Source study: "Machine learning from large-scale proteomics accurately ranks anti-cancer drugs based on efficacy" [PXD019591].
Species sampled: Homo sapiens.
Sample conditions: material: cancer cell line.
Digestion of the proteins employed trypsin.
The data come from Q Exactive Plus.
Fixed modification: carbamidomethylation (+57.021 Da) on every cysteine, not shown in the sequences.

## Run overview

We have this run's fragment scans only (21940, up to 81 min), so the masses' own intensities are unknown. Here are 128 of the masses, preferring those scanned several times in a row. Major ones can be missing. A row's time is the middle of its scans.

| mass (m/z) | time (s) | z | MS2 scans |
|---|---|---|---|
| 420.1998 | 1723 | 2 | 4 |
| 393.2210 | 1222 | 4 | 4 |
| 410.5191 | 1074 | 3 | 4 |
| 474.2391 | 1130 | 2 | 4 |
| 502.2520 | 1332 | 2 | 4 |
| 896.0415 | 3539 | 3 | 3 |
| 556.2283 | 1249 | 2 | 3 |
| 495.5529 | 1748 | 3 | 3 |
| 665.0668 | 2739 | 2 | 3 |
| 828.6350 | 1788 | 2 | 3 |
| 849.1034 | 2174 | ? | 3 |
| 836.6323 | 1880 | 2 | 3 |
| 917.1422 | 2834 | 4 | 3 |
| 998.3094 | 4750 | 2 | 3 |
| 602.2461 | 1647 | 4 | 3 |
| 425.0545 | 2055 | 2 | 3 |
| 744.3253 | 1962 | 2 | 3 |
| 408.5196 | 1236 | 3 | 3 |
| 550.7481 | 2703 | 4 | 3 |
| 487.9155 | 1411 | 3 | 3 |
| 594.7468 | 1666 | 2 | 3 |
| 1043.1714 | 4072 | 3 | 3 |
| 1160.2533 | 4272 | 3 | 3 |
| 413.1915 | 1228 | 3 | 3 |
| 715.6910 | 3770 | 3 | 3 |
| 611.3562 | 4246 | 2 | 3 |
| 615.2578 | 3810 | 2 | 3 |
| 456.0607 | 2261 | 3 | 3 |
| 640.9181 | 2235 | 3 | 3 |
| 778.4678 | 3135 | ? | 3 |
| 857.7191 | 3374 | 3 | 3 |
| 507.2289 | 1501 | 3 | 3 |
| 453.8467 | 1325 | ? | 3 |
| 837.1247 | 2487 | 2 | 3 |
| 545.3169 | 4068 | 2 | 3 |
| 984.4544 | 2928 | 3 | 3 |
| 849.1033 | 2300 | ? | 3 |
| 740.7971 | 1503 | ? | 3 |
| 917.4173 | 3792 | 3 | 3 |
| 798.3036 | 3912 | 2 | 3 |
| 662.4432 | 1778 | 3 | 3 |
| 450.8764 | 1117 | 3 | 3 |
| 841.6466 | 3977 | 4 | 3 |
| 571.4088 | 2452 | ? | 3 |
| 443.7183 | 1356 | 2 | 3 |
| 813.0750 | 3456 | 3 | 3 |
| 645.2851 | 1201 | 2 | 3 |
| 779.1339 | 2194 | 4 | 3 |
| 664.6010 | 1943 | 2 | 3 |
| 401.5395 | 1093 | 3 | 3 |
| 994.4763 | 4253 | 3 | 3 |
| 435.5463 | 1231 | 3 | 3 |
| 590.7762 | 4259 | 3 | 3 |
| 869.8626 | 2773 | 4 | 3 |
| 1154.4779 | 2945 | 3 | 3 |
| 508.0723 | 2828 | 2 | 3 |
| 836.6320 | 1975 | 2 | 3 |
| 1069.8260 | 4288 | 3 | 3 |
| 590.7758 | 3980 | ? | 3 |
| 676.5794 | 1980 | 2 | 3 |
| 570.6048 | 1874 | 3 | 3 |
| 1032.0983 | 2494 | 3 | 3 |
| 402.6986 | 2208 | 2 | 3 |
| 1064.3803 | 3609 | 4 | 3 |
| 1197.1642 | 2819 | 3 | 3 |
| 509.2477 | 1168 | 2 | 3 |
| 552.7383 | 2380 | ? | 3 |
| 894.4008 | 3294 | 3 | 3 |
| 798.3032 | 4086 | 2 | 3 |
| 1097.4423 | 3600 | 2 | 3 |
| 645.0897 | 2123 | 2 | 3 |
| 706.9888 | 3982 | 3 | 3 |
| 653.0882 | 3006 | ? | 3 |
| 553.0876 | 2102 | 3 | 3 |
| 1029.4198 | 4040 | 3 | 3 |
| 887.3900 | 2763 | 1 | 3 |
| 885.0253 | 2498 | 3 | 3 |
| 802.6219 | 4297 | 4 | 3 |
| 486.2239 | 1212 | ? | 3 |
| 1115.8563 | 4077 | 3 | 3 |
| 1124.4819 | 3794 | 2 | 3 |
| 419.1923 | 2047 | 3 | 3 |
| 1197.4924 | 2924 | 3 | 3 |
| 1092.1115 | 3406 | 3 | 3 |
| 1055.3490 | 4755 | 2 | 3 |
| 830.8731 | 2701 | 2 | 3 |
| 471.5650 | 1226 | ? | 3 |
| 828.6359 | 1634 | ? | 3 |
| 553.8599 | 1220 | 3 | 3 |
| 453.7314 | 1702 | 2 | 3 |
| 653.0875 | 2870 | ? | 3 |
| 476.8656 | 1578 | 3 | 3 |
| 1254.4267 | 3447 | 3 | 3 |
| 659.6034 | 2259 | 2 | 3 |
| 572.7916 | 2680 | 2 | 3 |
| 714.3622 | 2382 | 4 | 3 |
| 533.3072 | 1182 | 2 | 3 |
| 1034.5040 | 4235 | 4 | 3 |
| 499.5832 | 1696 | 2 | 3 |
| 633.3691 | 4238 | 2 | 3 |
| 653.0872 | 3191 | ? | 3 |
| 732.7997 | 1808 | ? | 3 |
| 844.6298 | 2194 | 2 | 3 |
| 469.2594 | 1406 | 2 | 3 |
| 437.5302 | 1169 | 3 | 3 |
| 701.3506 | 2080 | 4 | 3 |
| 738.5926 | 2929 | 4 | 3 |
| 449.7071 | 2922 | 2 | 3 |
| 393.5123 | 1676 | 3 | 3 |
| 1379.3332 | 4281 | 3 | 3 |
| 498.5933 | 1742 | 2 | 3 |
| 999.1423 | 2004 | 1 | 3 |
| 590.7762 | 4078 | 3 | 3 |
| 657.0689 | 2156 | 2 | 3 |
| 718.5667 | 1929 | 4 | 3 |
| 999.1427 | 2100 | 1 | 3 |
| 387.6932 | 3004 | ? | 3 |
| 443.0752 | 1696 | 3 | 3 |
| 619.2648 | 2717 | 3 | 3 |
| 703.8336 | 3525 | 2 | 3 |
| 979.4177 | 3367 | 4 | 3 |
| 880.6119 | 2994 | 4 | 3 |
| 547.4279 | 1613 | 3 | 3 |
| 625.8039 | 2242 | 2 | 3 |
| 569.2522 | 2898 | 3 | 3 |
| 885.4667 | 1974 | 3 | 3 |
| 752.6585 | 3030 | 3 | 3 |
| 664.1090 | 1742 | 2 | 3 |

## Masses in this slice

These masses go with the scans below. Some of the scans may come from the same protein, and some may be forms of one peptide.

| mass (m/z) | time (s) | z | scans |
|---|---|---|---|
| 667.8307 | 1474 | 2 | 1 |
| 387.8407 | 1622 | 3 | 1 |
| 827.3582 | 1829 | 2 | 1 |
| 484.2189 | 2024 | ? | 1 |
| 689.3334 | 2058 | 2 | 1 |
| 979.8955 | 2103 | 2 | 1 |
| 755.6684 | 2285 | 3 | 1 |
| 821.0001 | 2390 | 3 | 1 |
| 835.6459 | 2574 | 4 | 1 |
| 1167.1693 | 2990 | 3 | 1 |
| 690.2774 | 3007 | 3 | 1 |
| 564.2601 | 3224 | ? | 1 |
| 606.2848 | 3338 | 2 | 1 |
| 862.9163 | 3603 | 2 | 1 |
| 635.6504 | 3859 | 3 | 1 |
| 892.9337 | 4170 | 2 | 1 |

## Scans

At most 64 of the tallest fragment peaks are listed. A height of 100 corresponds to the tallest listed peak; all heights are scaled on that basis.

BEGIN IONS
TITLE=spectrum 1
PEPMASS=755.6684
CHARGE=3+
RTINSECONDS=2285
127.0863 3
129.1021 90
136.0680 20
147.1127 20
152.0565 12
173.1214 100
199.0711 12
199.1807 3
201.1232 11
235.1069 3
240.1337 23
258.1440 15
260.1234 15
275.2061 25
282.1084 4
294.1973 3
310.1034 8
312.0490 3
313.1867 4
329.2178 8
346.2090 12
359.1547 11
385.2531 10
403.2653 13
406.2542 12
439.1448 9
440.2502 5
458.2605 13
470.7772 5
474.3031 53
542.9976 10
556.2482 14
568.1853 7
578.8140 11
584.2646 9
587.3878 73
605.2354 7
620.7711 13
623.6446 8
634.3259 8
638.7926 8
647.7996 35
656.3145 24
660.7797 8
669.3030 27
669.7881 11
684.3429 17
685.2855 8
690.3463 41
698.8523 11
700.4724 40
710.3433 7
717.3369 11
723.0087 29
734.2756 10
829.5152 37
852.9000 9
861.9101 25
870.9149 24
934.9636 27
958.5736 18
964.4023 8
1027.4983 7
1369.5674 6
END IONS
Suggested sequence: SLKES[Phospho]EQES[Phospho]EEEILAQKK
Reliability: almost certain
Peak assignments: y1 +K 147.1127, y2 +K 275.2061, y3 +Q 403.2653, y4 +A 474.3031, y5 +L 587.3878, y5^2+ 294.1973, y6 +I 700.4724, y7 +E 829.5152, b2 +SL 201.1232, b3 +K 329.2178, b4 +E 458.2605, y1-18 129.1021, y3-18 385.2531, y7-18^2+ 406.2542, y8-18^2+ 470.7772, y10-98^2+ 578.8140, b4-18 440.2502, b10-98^2+ 605.2354, b12-98^2+ 734.2756, p-98^3+ 723.0087, int LAQ 313.1867

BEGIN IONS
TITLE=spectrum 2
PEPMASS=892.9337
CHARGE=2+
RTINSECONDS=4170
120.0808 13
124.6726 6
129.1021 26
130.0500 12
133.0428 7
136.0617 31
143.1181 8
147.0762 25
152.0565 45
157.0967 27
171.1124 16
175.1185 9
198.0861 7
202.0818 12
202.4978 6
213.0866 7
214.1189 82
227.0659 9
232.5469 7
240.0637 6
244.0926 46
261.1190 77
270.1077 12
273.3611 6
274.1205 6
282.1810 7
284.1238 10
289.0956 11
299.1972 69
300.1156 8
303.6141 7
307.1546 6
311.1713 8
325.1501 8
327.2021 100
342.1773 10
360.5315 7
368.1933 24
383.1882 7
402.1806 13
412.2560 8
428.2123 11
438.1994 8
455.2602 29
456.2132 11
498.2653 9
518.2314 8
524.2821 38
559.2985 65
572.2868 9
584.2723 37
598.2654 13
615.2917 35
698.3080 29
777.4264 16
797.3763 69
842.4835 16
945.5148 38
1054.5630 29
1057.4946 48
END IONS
Suggested sequence: [Carbamyl]-LGLQCLPSDGVQNVNQ
Reliability: highly likely
Peak assignments: y1 +Q 147.0762, y2 +N 261.1190, y10 1057.4946, b1 +[Carbamyl]-L 157.0967, b2 +G 214.1189, b3 +L 327.2021, b4 +Q 455.2602, b5 +C 615.2917, y1-17 130.0500, y2-17 244.0926, y3-18 342.1773, b5-17 598.2654, a1 129.1021, int LQC 402.1806, imm C(cam) 133.0428

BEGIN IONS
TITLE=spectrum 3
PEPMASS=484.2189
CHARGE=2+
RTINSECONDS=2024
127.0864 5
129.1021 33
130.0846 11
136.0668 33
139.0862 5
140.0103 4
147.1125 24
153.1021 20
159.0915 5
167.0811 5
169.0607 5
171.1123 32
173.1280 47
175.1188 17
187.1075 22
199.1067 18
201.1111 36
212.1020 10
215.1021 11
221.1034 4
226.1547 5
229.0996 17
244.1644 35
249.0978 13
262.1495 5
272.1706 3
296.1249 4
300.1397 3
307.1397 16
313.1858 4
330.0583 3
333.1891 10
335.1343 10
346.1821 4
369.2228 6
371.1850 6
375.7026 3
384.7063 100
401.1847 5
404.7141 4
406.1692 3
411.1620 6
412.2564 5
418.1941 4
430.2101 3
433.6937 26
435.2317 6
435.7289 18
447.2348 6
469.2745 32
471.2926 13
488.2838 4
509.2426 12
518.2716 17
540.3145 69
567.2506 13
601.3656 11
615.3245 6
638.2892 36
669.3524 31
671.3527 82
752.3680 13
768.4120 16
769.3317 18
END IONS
Suggested sequence: TPMAGVS[Phospho]PK
Reliability: almost certain
Peak assignments: y1 +K 147.1125, y2 +P 244.1644, y3 +S[Phospho] 411.1620, y5 +GV 567.2506, y6 +A 638.2892, y7 +M 769.3317, y8^2+ +P 433.6937, b2 +TP 199.1067, b4 +MA 401.1847, y1-18 129.1021, y1-17 130.0846, y2-18 226.1547, y3-98 313.1858, y4-98 412.2564, y5-98 469.2745, y6-98 540.3145, y7-98 671.3527, y8-98^2+ 384.7063, a2 171.1123, p-98^2+ 435.2317, int PM 229.0996

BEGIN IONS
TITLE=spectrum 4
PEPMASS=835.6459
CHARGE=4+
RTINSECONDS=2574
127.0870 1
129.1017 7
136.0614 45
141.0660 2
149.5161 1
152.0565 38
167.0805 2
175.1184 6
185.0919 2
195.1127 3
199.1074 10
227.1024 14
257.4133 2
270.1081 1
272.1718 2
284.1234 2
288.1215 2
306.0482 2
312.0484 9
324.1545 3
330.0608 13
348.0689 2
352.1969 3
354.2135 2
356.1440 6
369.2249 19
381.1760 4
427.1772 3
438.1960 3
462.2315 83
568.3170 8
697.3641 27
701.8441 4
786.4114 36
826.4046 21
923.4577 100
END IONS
Suggested sequence: GTEPSPGGTPQPSRPVS[Phospho]PAGPPEGVPEEAQPPR
Reliability: less likely
Other contenders: GTEPS[Phospho]PGGTPQPSRPVSPAGPPEGVPEEAQPPR [less likely]; GTEPSPGGT[Phospho]PQPSRPVSPAGPPEGVPEEAQPPR [less likely]; GTEPSPGGTPQPS[Phospho]RPVSPAGPPEGVPEEAQPPR [less likely]
Peak assignments for the leading candidate: y1 +R 175.1184, y2 +P 272.1718, y3 +P 369.2249, y5 +AQ 568.3170, y6 +E 697.3641, y7 +E 826.4046, y8 +P 923.4577, y8^2+ 462.2315, y13^2+ 701.8441, b3 +GTE 288.1215, y3-17 352.1969, b2-18 141.0660, b3-18 270.1081, int PS-18 167.0805, int PS 185.0919, int PP 195.1127, int TP 199.1074, int EP 227.1024, int PEG 284.1234, int PPE 324.1545, int PEE 356.1440, int GPPE 381.1760

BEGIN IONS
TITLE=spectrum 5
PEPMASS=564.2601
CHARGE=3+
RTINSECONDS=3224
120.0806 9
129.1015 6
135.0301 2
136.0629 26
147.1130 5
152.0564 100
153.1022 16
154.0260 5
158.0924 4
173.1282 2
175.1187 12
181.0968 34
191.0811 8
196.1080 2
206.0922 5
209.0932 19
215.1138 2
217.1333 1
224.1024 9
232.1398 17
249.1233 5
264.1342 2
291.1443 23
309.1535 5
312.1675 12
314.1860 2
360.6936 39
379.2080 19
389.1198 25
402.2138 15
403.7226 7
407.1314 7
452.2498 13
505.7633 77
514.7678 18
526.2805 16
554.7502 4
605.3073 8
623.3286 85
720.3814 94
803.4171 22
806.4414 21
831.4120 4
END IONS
Suggested sequence: S[Phospho]RMRTCVPPQHGGK
Reliability: more likely than not
Other contenders: SRMRT[Phospho]CVPPQHGGK [less likely]
Peak assignments for the leading candidate: y1 +K 147.1130, y5 526.2805, y6 +P 623.3286, y6^2+ 312.1675, y7 +P 720.3814, y7^2+ 360.6936, y1-18 129.1015

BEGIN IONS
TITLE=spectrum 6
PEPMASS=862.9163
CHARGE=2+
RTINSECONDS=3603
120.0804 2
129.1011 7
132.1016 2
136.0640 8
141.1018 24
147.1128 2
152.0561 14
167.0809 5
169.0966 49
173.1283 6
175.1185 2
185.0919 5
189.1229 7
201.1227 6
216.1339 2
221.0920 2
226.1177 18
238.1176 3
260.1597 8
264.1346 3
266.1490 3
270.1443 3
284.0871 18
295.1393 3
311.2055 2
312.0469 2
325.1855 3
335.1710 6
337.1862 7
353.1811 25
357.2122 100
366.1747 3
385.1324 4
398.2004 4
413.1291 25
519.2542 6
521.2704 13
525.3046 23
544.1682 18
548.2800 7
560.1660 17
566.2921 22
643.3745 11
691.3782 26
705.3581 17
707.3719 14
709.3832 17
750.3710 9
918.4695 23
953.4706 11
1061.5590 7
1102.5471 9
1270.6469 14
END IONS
Suggested sequence: SLAGS[Phospho]PAPSPAPSPAPAGL
Reliability: highly likely
Peak assignments: y1 +L 132.1016, y2 +G 189.1229, y3 +A 260.1597, y4 +P 357.2122, y6 +PA 525.3046, y8 +PS 709.3832, y12 1061.5590, b2 +SL 201.1227, y8-18 691.3782, b5-98 398.2004, b7-98 566.2921, b9-98 750.3710, b11-98 918.4695, b13-98 1102.5471, b15-98 1270.6469, a2 173.1283, int PA-28 141.1018, int PS-18 167.0809, int PA 169.0966, int PS 185.0919, int PAG 226.1177, int PAP 266.1490, int PAPA 337.1862, int PAPS 353.1811, int PAPSPA 521.2704

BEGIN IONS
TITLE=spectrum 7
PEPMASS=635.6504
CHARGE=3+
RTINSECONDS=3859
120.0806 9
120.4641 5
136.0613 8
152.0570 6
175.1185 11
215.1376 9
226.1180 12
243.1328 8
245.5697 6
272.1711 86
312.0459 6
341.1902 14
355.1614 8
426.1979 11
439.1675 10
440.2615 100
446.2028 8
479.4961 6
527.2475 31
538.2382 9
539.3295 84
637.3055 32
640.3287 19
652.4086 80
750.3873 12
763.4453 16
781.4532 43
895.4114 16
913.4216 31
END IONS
Suggested sequence: TPQEAITDGLEIVVS[Phospho]PR
Reliability: almost certain
Peak assignments: y1 +R 175.1185, y2 +P 272.1711, y3 +S[Phospho] 439.1675, y4 +V 538.2382, y5 +V 637.3055, y6 +I 750.3873, b5 527.2475, b6 +I 640.3287, b9 +TDG 913.4216, y3-98 341.1902, y4-98 440.2615, y5-98 539.3295, y6-98 652.4086, y7-98 781.4532, b9-18 895.4114, int IT 215.1376, int PQ 226.1180, int LE 243.1328, int PQE 355.1614, int PQEA 426.1979

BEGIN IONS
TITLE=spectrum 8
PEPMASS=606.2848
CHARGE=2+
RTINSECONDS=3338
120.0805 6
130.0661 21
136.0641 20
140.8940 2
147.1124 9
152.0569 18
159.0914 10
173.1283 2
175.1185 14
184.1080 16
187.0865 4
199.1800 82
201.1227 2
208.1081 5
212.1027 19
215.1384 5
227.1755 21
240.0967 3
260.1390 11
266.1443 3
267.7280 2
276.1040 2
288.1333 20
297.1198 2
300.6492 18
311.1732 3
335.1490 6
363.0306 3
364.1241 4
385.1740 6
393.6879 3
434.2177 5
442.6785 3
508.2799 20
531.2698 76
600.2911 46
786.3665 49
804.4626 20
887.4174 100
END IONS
Suggested sequence: LITWS[Phospho]PVCR
Reliability: almost certain
Peak assignments: y1 +R 175.1185, y2 +C 335.1490, y3 +V 434.2177, y4 +P 531.2698, y6^2+ +WS[Phospho] 442.6785, b2 +LI 227.1755, y5-98 600.2911, y5-98^2+ 300.6492, y6-98 786.3665, y6-98^2+ 393.6879, y7-98 887.4174, a2 199.1800, int IT 215.1384, int TW-28 260.1390, int TW 288.1333, int S[Phospho]PV 364.1241, imm W 159.0914

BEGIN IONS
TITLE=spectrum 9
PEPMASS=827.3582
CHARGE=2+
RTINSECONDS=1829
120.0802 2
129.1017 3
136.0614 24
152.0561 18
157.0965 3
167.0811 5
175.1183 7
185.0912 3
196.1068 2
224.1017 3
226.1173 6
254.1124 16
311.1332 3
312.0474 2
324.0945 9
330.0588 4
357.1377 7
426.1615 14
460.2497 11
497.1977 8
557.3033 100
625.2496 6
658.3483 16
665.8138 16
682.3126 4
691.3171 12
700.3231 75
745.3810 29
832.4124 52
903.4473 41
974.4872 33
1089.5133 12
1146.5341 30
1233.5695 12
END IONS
Suggested sequence: VGS[Phospho]PSGDAASSTPPSTR
Reliability: almost certain
Peak assignments: y1 +R 175.1183, y4 +PST 460.2497, y5 +P 557.3033, y6 +T 658.3483, y7 +S 745.3810, y8 +S 832.4124, y9 +A 903.4473, y10 +A 974.4872, y11 +D 1089.5133, y12 +G 1146.5341, y13 +S 1233.5695, y14^2+ +P 665.8138, b2 +VG 157.0965, b3 +S[Phospho] 324.0945, y15-98^2+ 700.3231, b3-98 226.1173, a2 129.1017, int PS-18 167.0811, int PS 185.0912, int PSGD 357.1377

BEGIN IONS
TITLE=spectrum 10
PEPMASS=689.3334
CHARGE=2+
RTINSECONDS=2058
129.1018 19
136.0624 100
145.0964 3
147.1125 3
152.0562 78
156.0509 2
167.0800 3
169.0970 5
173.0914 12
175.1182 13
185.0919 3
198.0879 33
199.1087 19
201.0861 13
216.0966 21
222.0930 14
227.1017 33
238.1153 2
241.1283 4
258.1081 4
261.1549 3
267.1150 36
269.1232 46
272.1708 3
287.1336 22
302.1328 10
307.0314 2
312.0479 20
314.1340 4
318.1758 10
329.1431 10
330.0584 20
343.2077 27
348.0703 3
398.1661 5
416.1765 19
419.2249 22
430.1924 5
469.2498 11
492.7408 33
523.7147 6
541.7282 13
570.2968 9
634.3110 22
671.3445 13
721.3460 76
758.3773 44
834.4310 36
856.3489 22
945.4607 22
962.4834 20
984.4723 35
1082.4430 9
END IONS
Suggested sequence: [Carbamyl]-ATAEQISSQTGNK
Reliability: highly likely
Peak assignments: y1 +K 147.1125, y2 +N 261.1549, y3 +G 318.1758, y4 +T 419.2249, y6 +SQ 634.3110, y7 +S 721.3460, y8 +I 834.4310, y9 +Q 962.4834, b2 +[Carbamyl]-AT 216.0966, b3 +A 287.1336, b4 +E 416.1765, y1-18 129.1018, y9-17 945.4607, b2-18 198.0879, b3-18 269.1232, b4-18 398.1661, int TAE 302.1328, int AEQ 329.1431, int TAEQ 430.1924

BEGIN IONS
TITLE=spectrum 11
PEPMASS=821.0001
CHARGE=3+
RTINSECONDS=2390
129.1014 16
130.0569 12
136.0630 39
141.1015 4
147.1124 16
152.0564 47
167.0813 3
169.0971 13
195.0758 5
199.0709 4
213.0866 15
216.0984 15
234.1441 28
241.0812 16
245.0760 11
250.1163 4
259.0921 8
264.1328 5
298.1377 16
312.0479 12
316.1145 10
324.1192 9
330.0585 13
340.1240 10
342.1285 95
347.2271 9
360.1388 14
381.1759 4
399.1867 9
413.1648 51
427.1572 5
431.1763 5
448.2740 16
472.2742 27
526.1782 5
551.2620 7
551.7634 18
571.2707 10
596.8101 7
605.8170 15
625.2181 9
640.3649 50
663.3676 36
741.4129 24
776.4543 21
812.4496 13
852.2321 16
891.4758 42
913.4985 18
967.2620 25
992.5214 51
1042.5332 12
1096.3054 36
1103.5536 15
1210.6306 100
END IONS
Suggested sequence: DSHSS[Phospho]EEDEASSQTDLSQTISK
Reliability: more likely than not
Other contenders: DSHS[Phospho]SEEDEASSQTDLSQTISK [less likely]
Peak assignments for the leading candidate: y1 +K 147.1124, y2 +S 234.1441, y3 +I 347.2271, y4 +T 448.2740, y6 +SQ 663.3676, y7 +L 776.4543, y8 +D 891.4758, y9 +T 992.5214, b3 +DSH 340.1240, b4 +S 427.1572, b7 +S[Phospho]EE 852.2321, b8 +D 967.2620, b9 +E 1096.3054, y1-18 129.1014, y10-17 1103.5536, b6-98 625.2181, int DEA 316.1145

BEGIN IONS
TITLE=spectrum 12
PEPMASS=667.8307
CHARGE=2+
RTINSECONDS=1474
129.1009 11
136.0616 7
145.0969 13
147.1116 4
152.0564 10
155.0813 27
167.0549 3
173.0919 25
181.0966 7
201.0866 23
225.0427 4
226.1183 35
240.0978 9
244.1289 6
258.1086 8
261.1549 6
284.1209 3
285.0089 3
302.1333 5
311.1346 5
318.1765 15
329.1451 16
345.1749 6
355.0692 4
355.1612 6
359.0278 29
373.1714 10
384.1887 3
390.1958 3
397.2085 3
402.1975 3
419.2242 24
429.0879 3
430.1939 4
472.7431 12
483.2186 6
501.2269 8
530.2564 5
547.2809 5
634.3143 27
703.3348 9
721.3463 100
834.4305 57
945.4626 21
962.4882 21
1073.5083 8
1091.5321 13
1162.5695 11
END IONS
Relative to scan 10, this peptide measures about 43.01 Da lighter. The peaks in common include that scan's y1, y2, y3, y4, y6, y7, y8 and y9. Shifted by that mass: that scan's b2 to 173.0919, b3 to 244.1289, b4 to 373.1714.
Suggested sequence: ATAEQISSQTGNK
Reliability: almost certain
Peak assignments: y1 +K 147.1116, y2 +N 261.1549, y3 +G 318.1765, y4 +T 419.2242, y5 +Q 547.2809, y6 +S 634.3143, y7 +S 721.3463, y8 +I 834.4305, y9 +Q 962.4882, y10 +E 1091.5321, y11 +A 1162.5695, b2 +AT 173.0919, b3 +A 244.1289, b4 +E 373.1714, b5 +Q 501.2269, y1-18 129.1009, y4-17 402.1975, y5-17 530.2564, y7-18 703.3348, y9-17 945.4626, y9-18^2+ 472.7431, b2-18 155.0813, b3-18 226.1183, b4-18 355.1612, b5-18 483.2186, a2 145.0969, a4 345.1749, int AE 201.0866, int EQ-18 240.0978, int EQ 258.1086, int TAE 302.1333, int AEQ-18 311.1346, int AEQ 329.1451, int TAEQ 430.1939

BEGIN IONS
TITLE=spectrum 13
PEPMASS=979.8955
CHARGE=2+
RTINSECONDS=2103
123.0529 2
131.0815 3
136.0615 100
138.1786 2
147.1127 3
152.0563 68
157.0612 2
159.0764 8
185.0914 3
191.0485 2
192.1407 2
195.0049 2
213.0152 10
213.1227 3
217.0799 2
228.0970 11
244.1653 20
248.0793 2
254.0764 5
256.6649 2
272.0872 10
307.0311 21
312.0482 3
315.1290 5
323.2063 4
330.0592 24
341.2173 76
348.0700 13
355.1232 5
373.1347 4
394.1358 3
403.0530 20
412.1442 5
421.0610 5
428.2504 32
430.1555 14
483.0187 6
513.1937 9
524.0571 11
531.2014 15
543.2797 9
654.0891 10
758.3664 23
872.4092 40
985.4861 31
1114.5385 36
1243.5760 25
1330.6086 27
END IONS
Suggested sequence: SAS[Phospho]SDTSEELNSQDSPPK
Reliability: about even
Other contenders: SASS[Phospho]DTSEELNSQDSPPK [about even]
Peak assignments for the leading candidate: y1 +K 147.1127, y2 +P 244.1653, y3 +P 341.2173, y4 +S 428.2504, y5 +D 543.2797, y7 +SQ 758.3664, y8 +N 872.4092, y9 +L 985.4861, y10 +E 1114.5385, y11 +E 1243.5760, y12 +S 1330.6086, b2 +SA 159.0764, y3-18 323.2063, b3-98 228.0970, b4-98 315.1290, b5-98 430.1555, b6-98 531.2014, a2 131.0815, int SP 185.0914, int DT 217.0799

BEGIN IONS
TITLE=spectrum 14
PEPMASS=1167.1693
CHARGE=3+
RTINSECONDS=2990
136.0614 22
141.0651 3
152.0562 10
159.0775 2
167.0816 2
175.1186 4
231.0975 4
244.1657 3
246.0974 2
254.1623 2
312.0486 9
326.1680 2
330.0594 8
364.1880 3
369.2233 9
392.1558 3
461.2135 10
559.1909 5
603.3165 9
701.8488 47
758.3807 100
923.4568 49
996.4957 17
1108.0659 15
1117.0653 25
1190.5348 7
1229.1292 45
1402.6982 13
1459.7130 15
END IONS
Suggested sequence: GTEPS[Phospho]PGGT[Phospho]PQPSRPVS[Phospho]PAGPPEGVPEEAQPPR
Reliability: about even
Other contenders: GTEPS[Phospho]PGGT[Phospho]PQPS[Phospho]RPVSPAGPPEGVPEEAQPPR [less likely]; GT[Phospho]EPS[Phospho]PGGTPQPSRPVS[Phospho]PAGPPEGVPEEAQPPR [less likely]
Peak assignments for the leading candidate: y1 +R 175.1186, y3 +PP 369.2233, y8 923.4568, y13 1402.6982, y13^2+ 701.8488, y14 +G 1459.7130, b2 +GT 159.0775, y2-18 254.1623, y22-98^2+ 1117.0653, b2-18 141.0651, int VPE 326.1680

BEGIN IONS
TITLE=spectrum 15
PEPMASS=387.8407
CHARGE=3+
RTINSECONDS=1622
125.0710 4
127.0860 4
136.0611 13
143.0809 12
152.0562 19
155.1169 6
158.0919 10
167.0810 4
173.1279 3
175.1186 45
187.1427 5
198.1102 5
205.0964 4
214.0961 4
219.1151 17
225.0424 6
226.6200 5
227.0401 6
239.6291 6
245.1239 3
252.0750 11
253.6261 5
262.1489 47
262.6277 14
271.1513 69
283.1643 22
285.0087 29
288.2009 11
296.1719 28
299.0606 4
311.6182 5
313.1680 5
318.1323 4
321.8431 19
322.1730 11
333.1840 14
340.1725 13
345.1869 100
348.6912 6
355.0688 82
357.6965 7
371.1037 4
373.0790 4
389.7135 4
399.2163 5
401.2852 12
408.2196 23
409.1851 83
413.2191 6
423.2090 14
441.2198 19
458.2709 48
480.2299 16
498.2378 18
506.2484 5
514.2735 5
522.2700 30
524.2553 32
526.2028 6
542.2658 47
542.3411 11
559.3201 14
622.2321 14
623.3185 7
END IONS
Suggested sequence: RNS[Phospho]TTIM[Oxidation]SR
Reliability: highly likely
Other contenders: RNST[Phospho]TIM[Oxidation]SR [less likely]
Peak assignments for the leading candidate: y1 +R 175.1186, y2 +S 262.1489, y3 +M[Oxidation] 409.1851, y3^2+ 205.0964, y4 +I 522.2700, y5 +T 623.3185, b2 +RN 271.1513, y1-17 158.0919, y2-17 245.1239, y3-64 345.1869, y4-64 458.2709, y5-64 559.3201, b3-98 340.1725, b4-98 441.2198, b5-98 542.2658, b5-18 622.2321, b5-18^2+ 311.6182

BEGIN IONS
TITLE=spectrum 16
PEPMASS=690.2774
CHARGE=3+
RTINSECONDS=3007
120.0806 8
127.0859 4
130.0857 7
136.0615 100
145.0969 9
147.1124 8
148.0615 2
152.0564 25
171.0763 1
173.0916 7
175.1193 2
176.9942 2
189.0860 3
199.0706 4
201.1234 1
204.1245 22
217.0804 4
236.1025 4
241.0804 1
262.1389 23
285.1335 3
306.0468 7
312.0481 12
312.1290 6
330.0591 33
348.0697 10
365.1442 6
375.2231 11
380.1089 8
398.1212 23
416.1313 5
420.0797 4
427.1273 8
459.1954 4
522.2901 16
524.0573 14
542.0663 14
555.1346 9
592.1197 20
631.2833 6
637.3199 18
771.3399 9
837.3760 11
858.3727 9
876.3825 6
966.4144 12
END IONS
Suggested sequence: ATSSHFSASEES[Phospho]MDFLDK
Reliability: highly likely
Peak assignments: y1 +K 147.1124, y2 +D 262.1389, y3 +L 375.2231, y4 +F 522.2901, y5 +D 637.3199, b2 +AT 173.0916, b6 631.2833, b9 +SAS 876.3825, y1-17 130.0857, y7-98 837.3760, y8-98 966.4144, b8-18 771.3399, b9-18 858.3727, a2 145.0969, int SSH 312.1290, int SSHF 459.1954, imm F 120.0806

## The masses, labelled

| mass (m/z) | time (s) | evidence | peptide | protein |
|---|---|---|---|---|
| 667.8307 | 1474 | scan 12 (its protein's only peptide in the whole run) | ATAEQISSQTGNK | DECR1 (rests on one peptide) |
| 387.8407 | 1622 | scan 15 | RNS[Phospho]TTIM[Oxidation]SR (site uncertain) | PABIR2 |
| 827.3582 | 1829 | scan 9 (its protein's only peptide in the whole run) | VGS[Phospho]PSGDAASSTPPSTR | POLM (rests on one peptide) |
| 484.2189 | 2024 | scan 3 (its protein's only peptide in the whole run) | TPMAGVS[Phospho]PK | ZNF814 (or a close relative) (rests on one peptide) |
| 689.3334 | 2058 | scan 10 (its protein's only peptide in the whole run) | [Carbamyl]-ATAEQISSQTGNK | DECR1 (rests on one peptide) |
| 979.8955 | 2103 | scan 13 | SAS[Phospho]SDTSEELNSQDSPPK (site uncertain) | NHERF1 |
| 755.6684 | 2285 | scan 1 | SLKES[Phospho]EQES[Phospho]EEEILAQKK | HIRIP3 |
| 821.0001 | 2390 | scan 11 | DSHSS[Phospho]EEDEASSQTDLSQTISK (site uncertain) | TOR1AIP1 |
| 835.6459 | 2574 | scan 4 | GTEPSPGGTPQPSRPVS[Phospho]PAGPPEGVPEEAQPPR (site uncertain) | BCL7C |
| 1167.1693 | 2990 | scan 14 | GTEPS[Phospho]PGGT[Phospho]PQPSRPVS[Phospho]PAGPPEGVPEEAQPPR (only a guess) | BCL7C, if the peptide is right |
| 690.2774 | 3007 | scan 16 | ATSSHFSASEES[Phospho]MDFLDK | ZMYND8 |
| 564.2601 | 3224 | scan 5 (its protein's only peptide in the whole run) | S[Phospho]RMRTCVPPQHGGK (site uncertain) | ADGRB2 (rests on one peptide) |
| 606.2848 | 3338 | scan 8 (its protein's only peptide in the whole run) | LITWS[Phospho]PVCR | GPX1 (rests on one peptide) |
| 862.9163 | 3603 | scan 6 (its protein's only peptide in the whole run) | SLAGS[Phospho]PAPSPAPSPAPAGL | KLF16 (rests on one peptide) |
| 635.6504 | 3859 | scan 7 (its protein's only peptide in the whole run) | TPQEAITDGLEIVVS[Phospho]PR | RNF2 (rests on one peptide) |
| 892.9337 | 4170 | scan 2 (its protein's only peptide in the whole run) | [Carbamyl]-LGLQCLPSDGVQNVNQ | SLC19A1 (rests on one peptide) |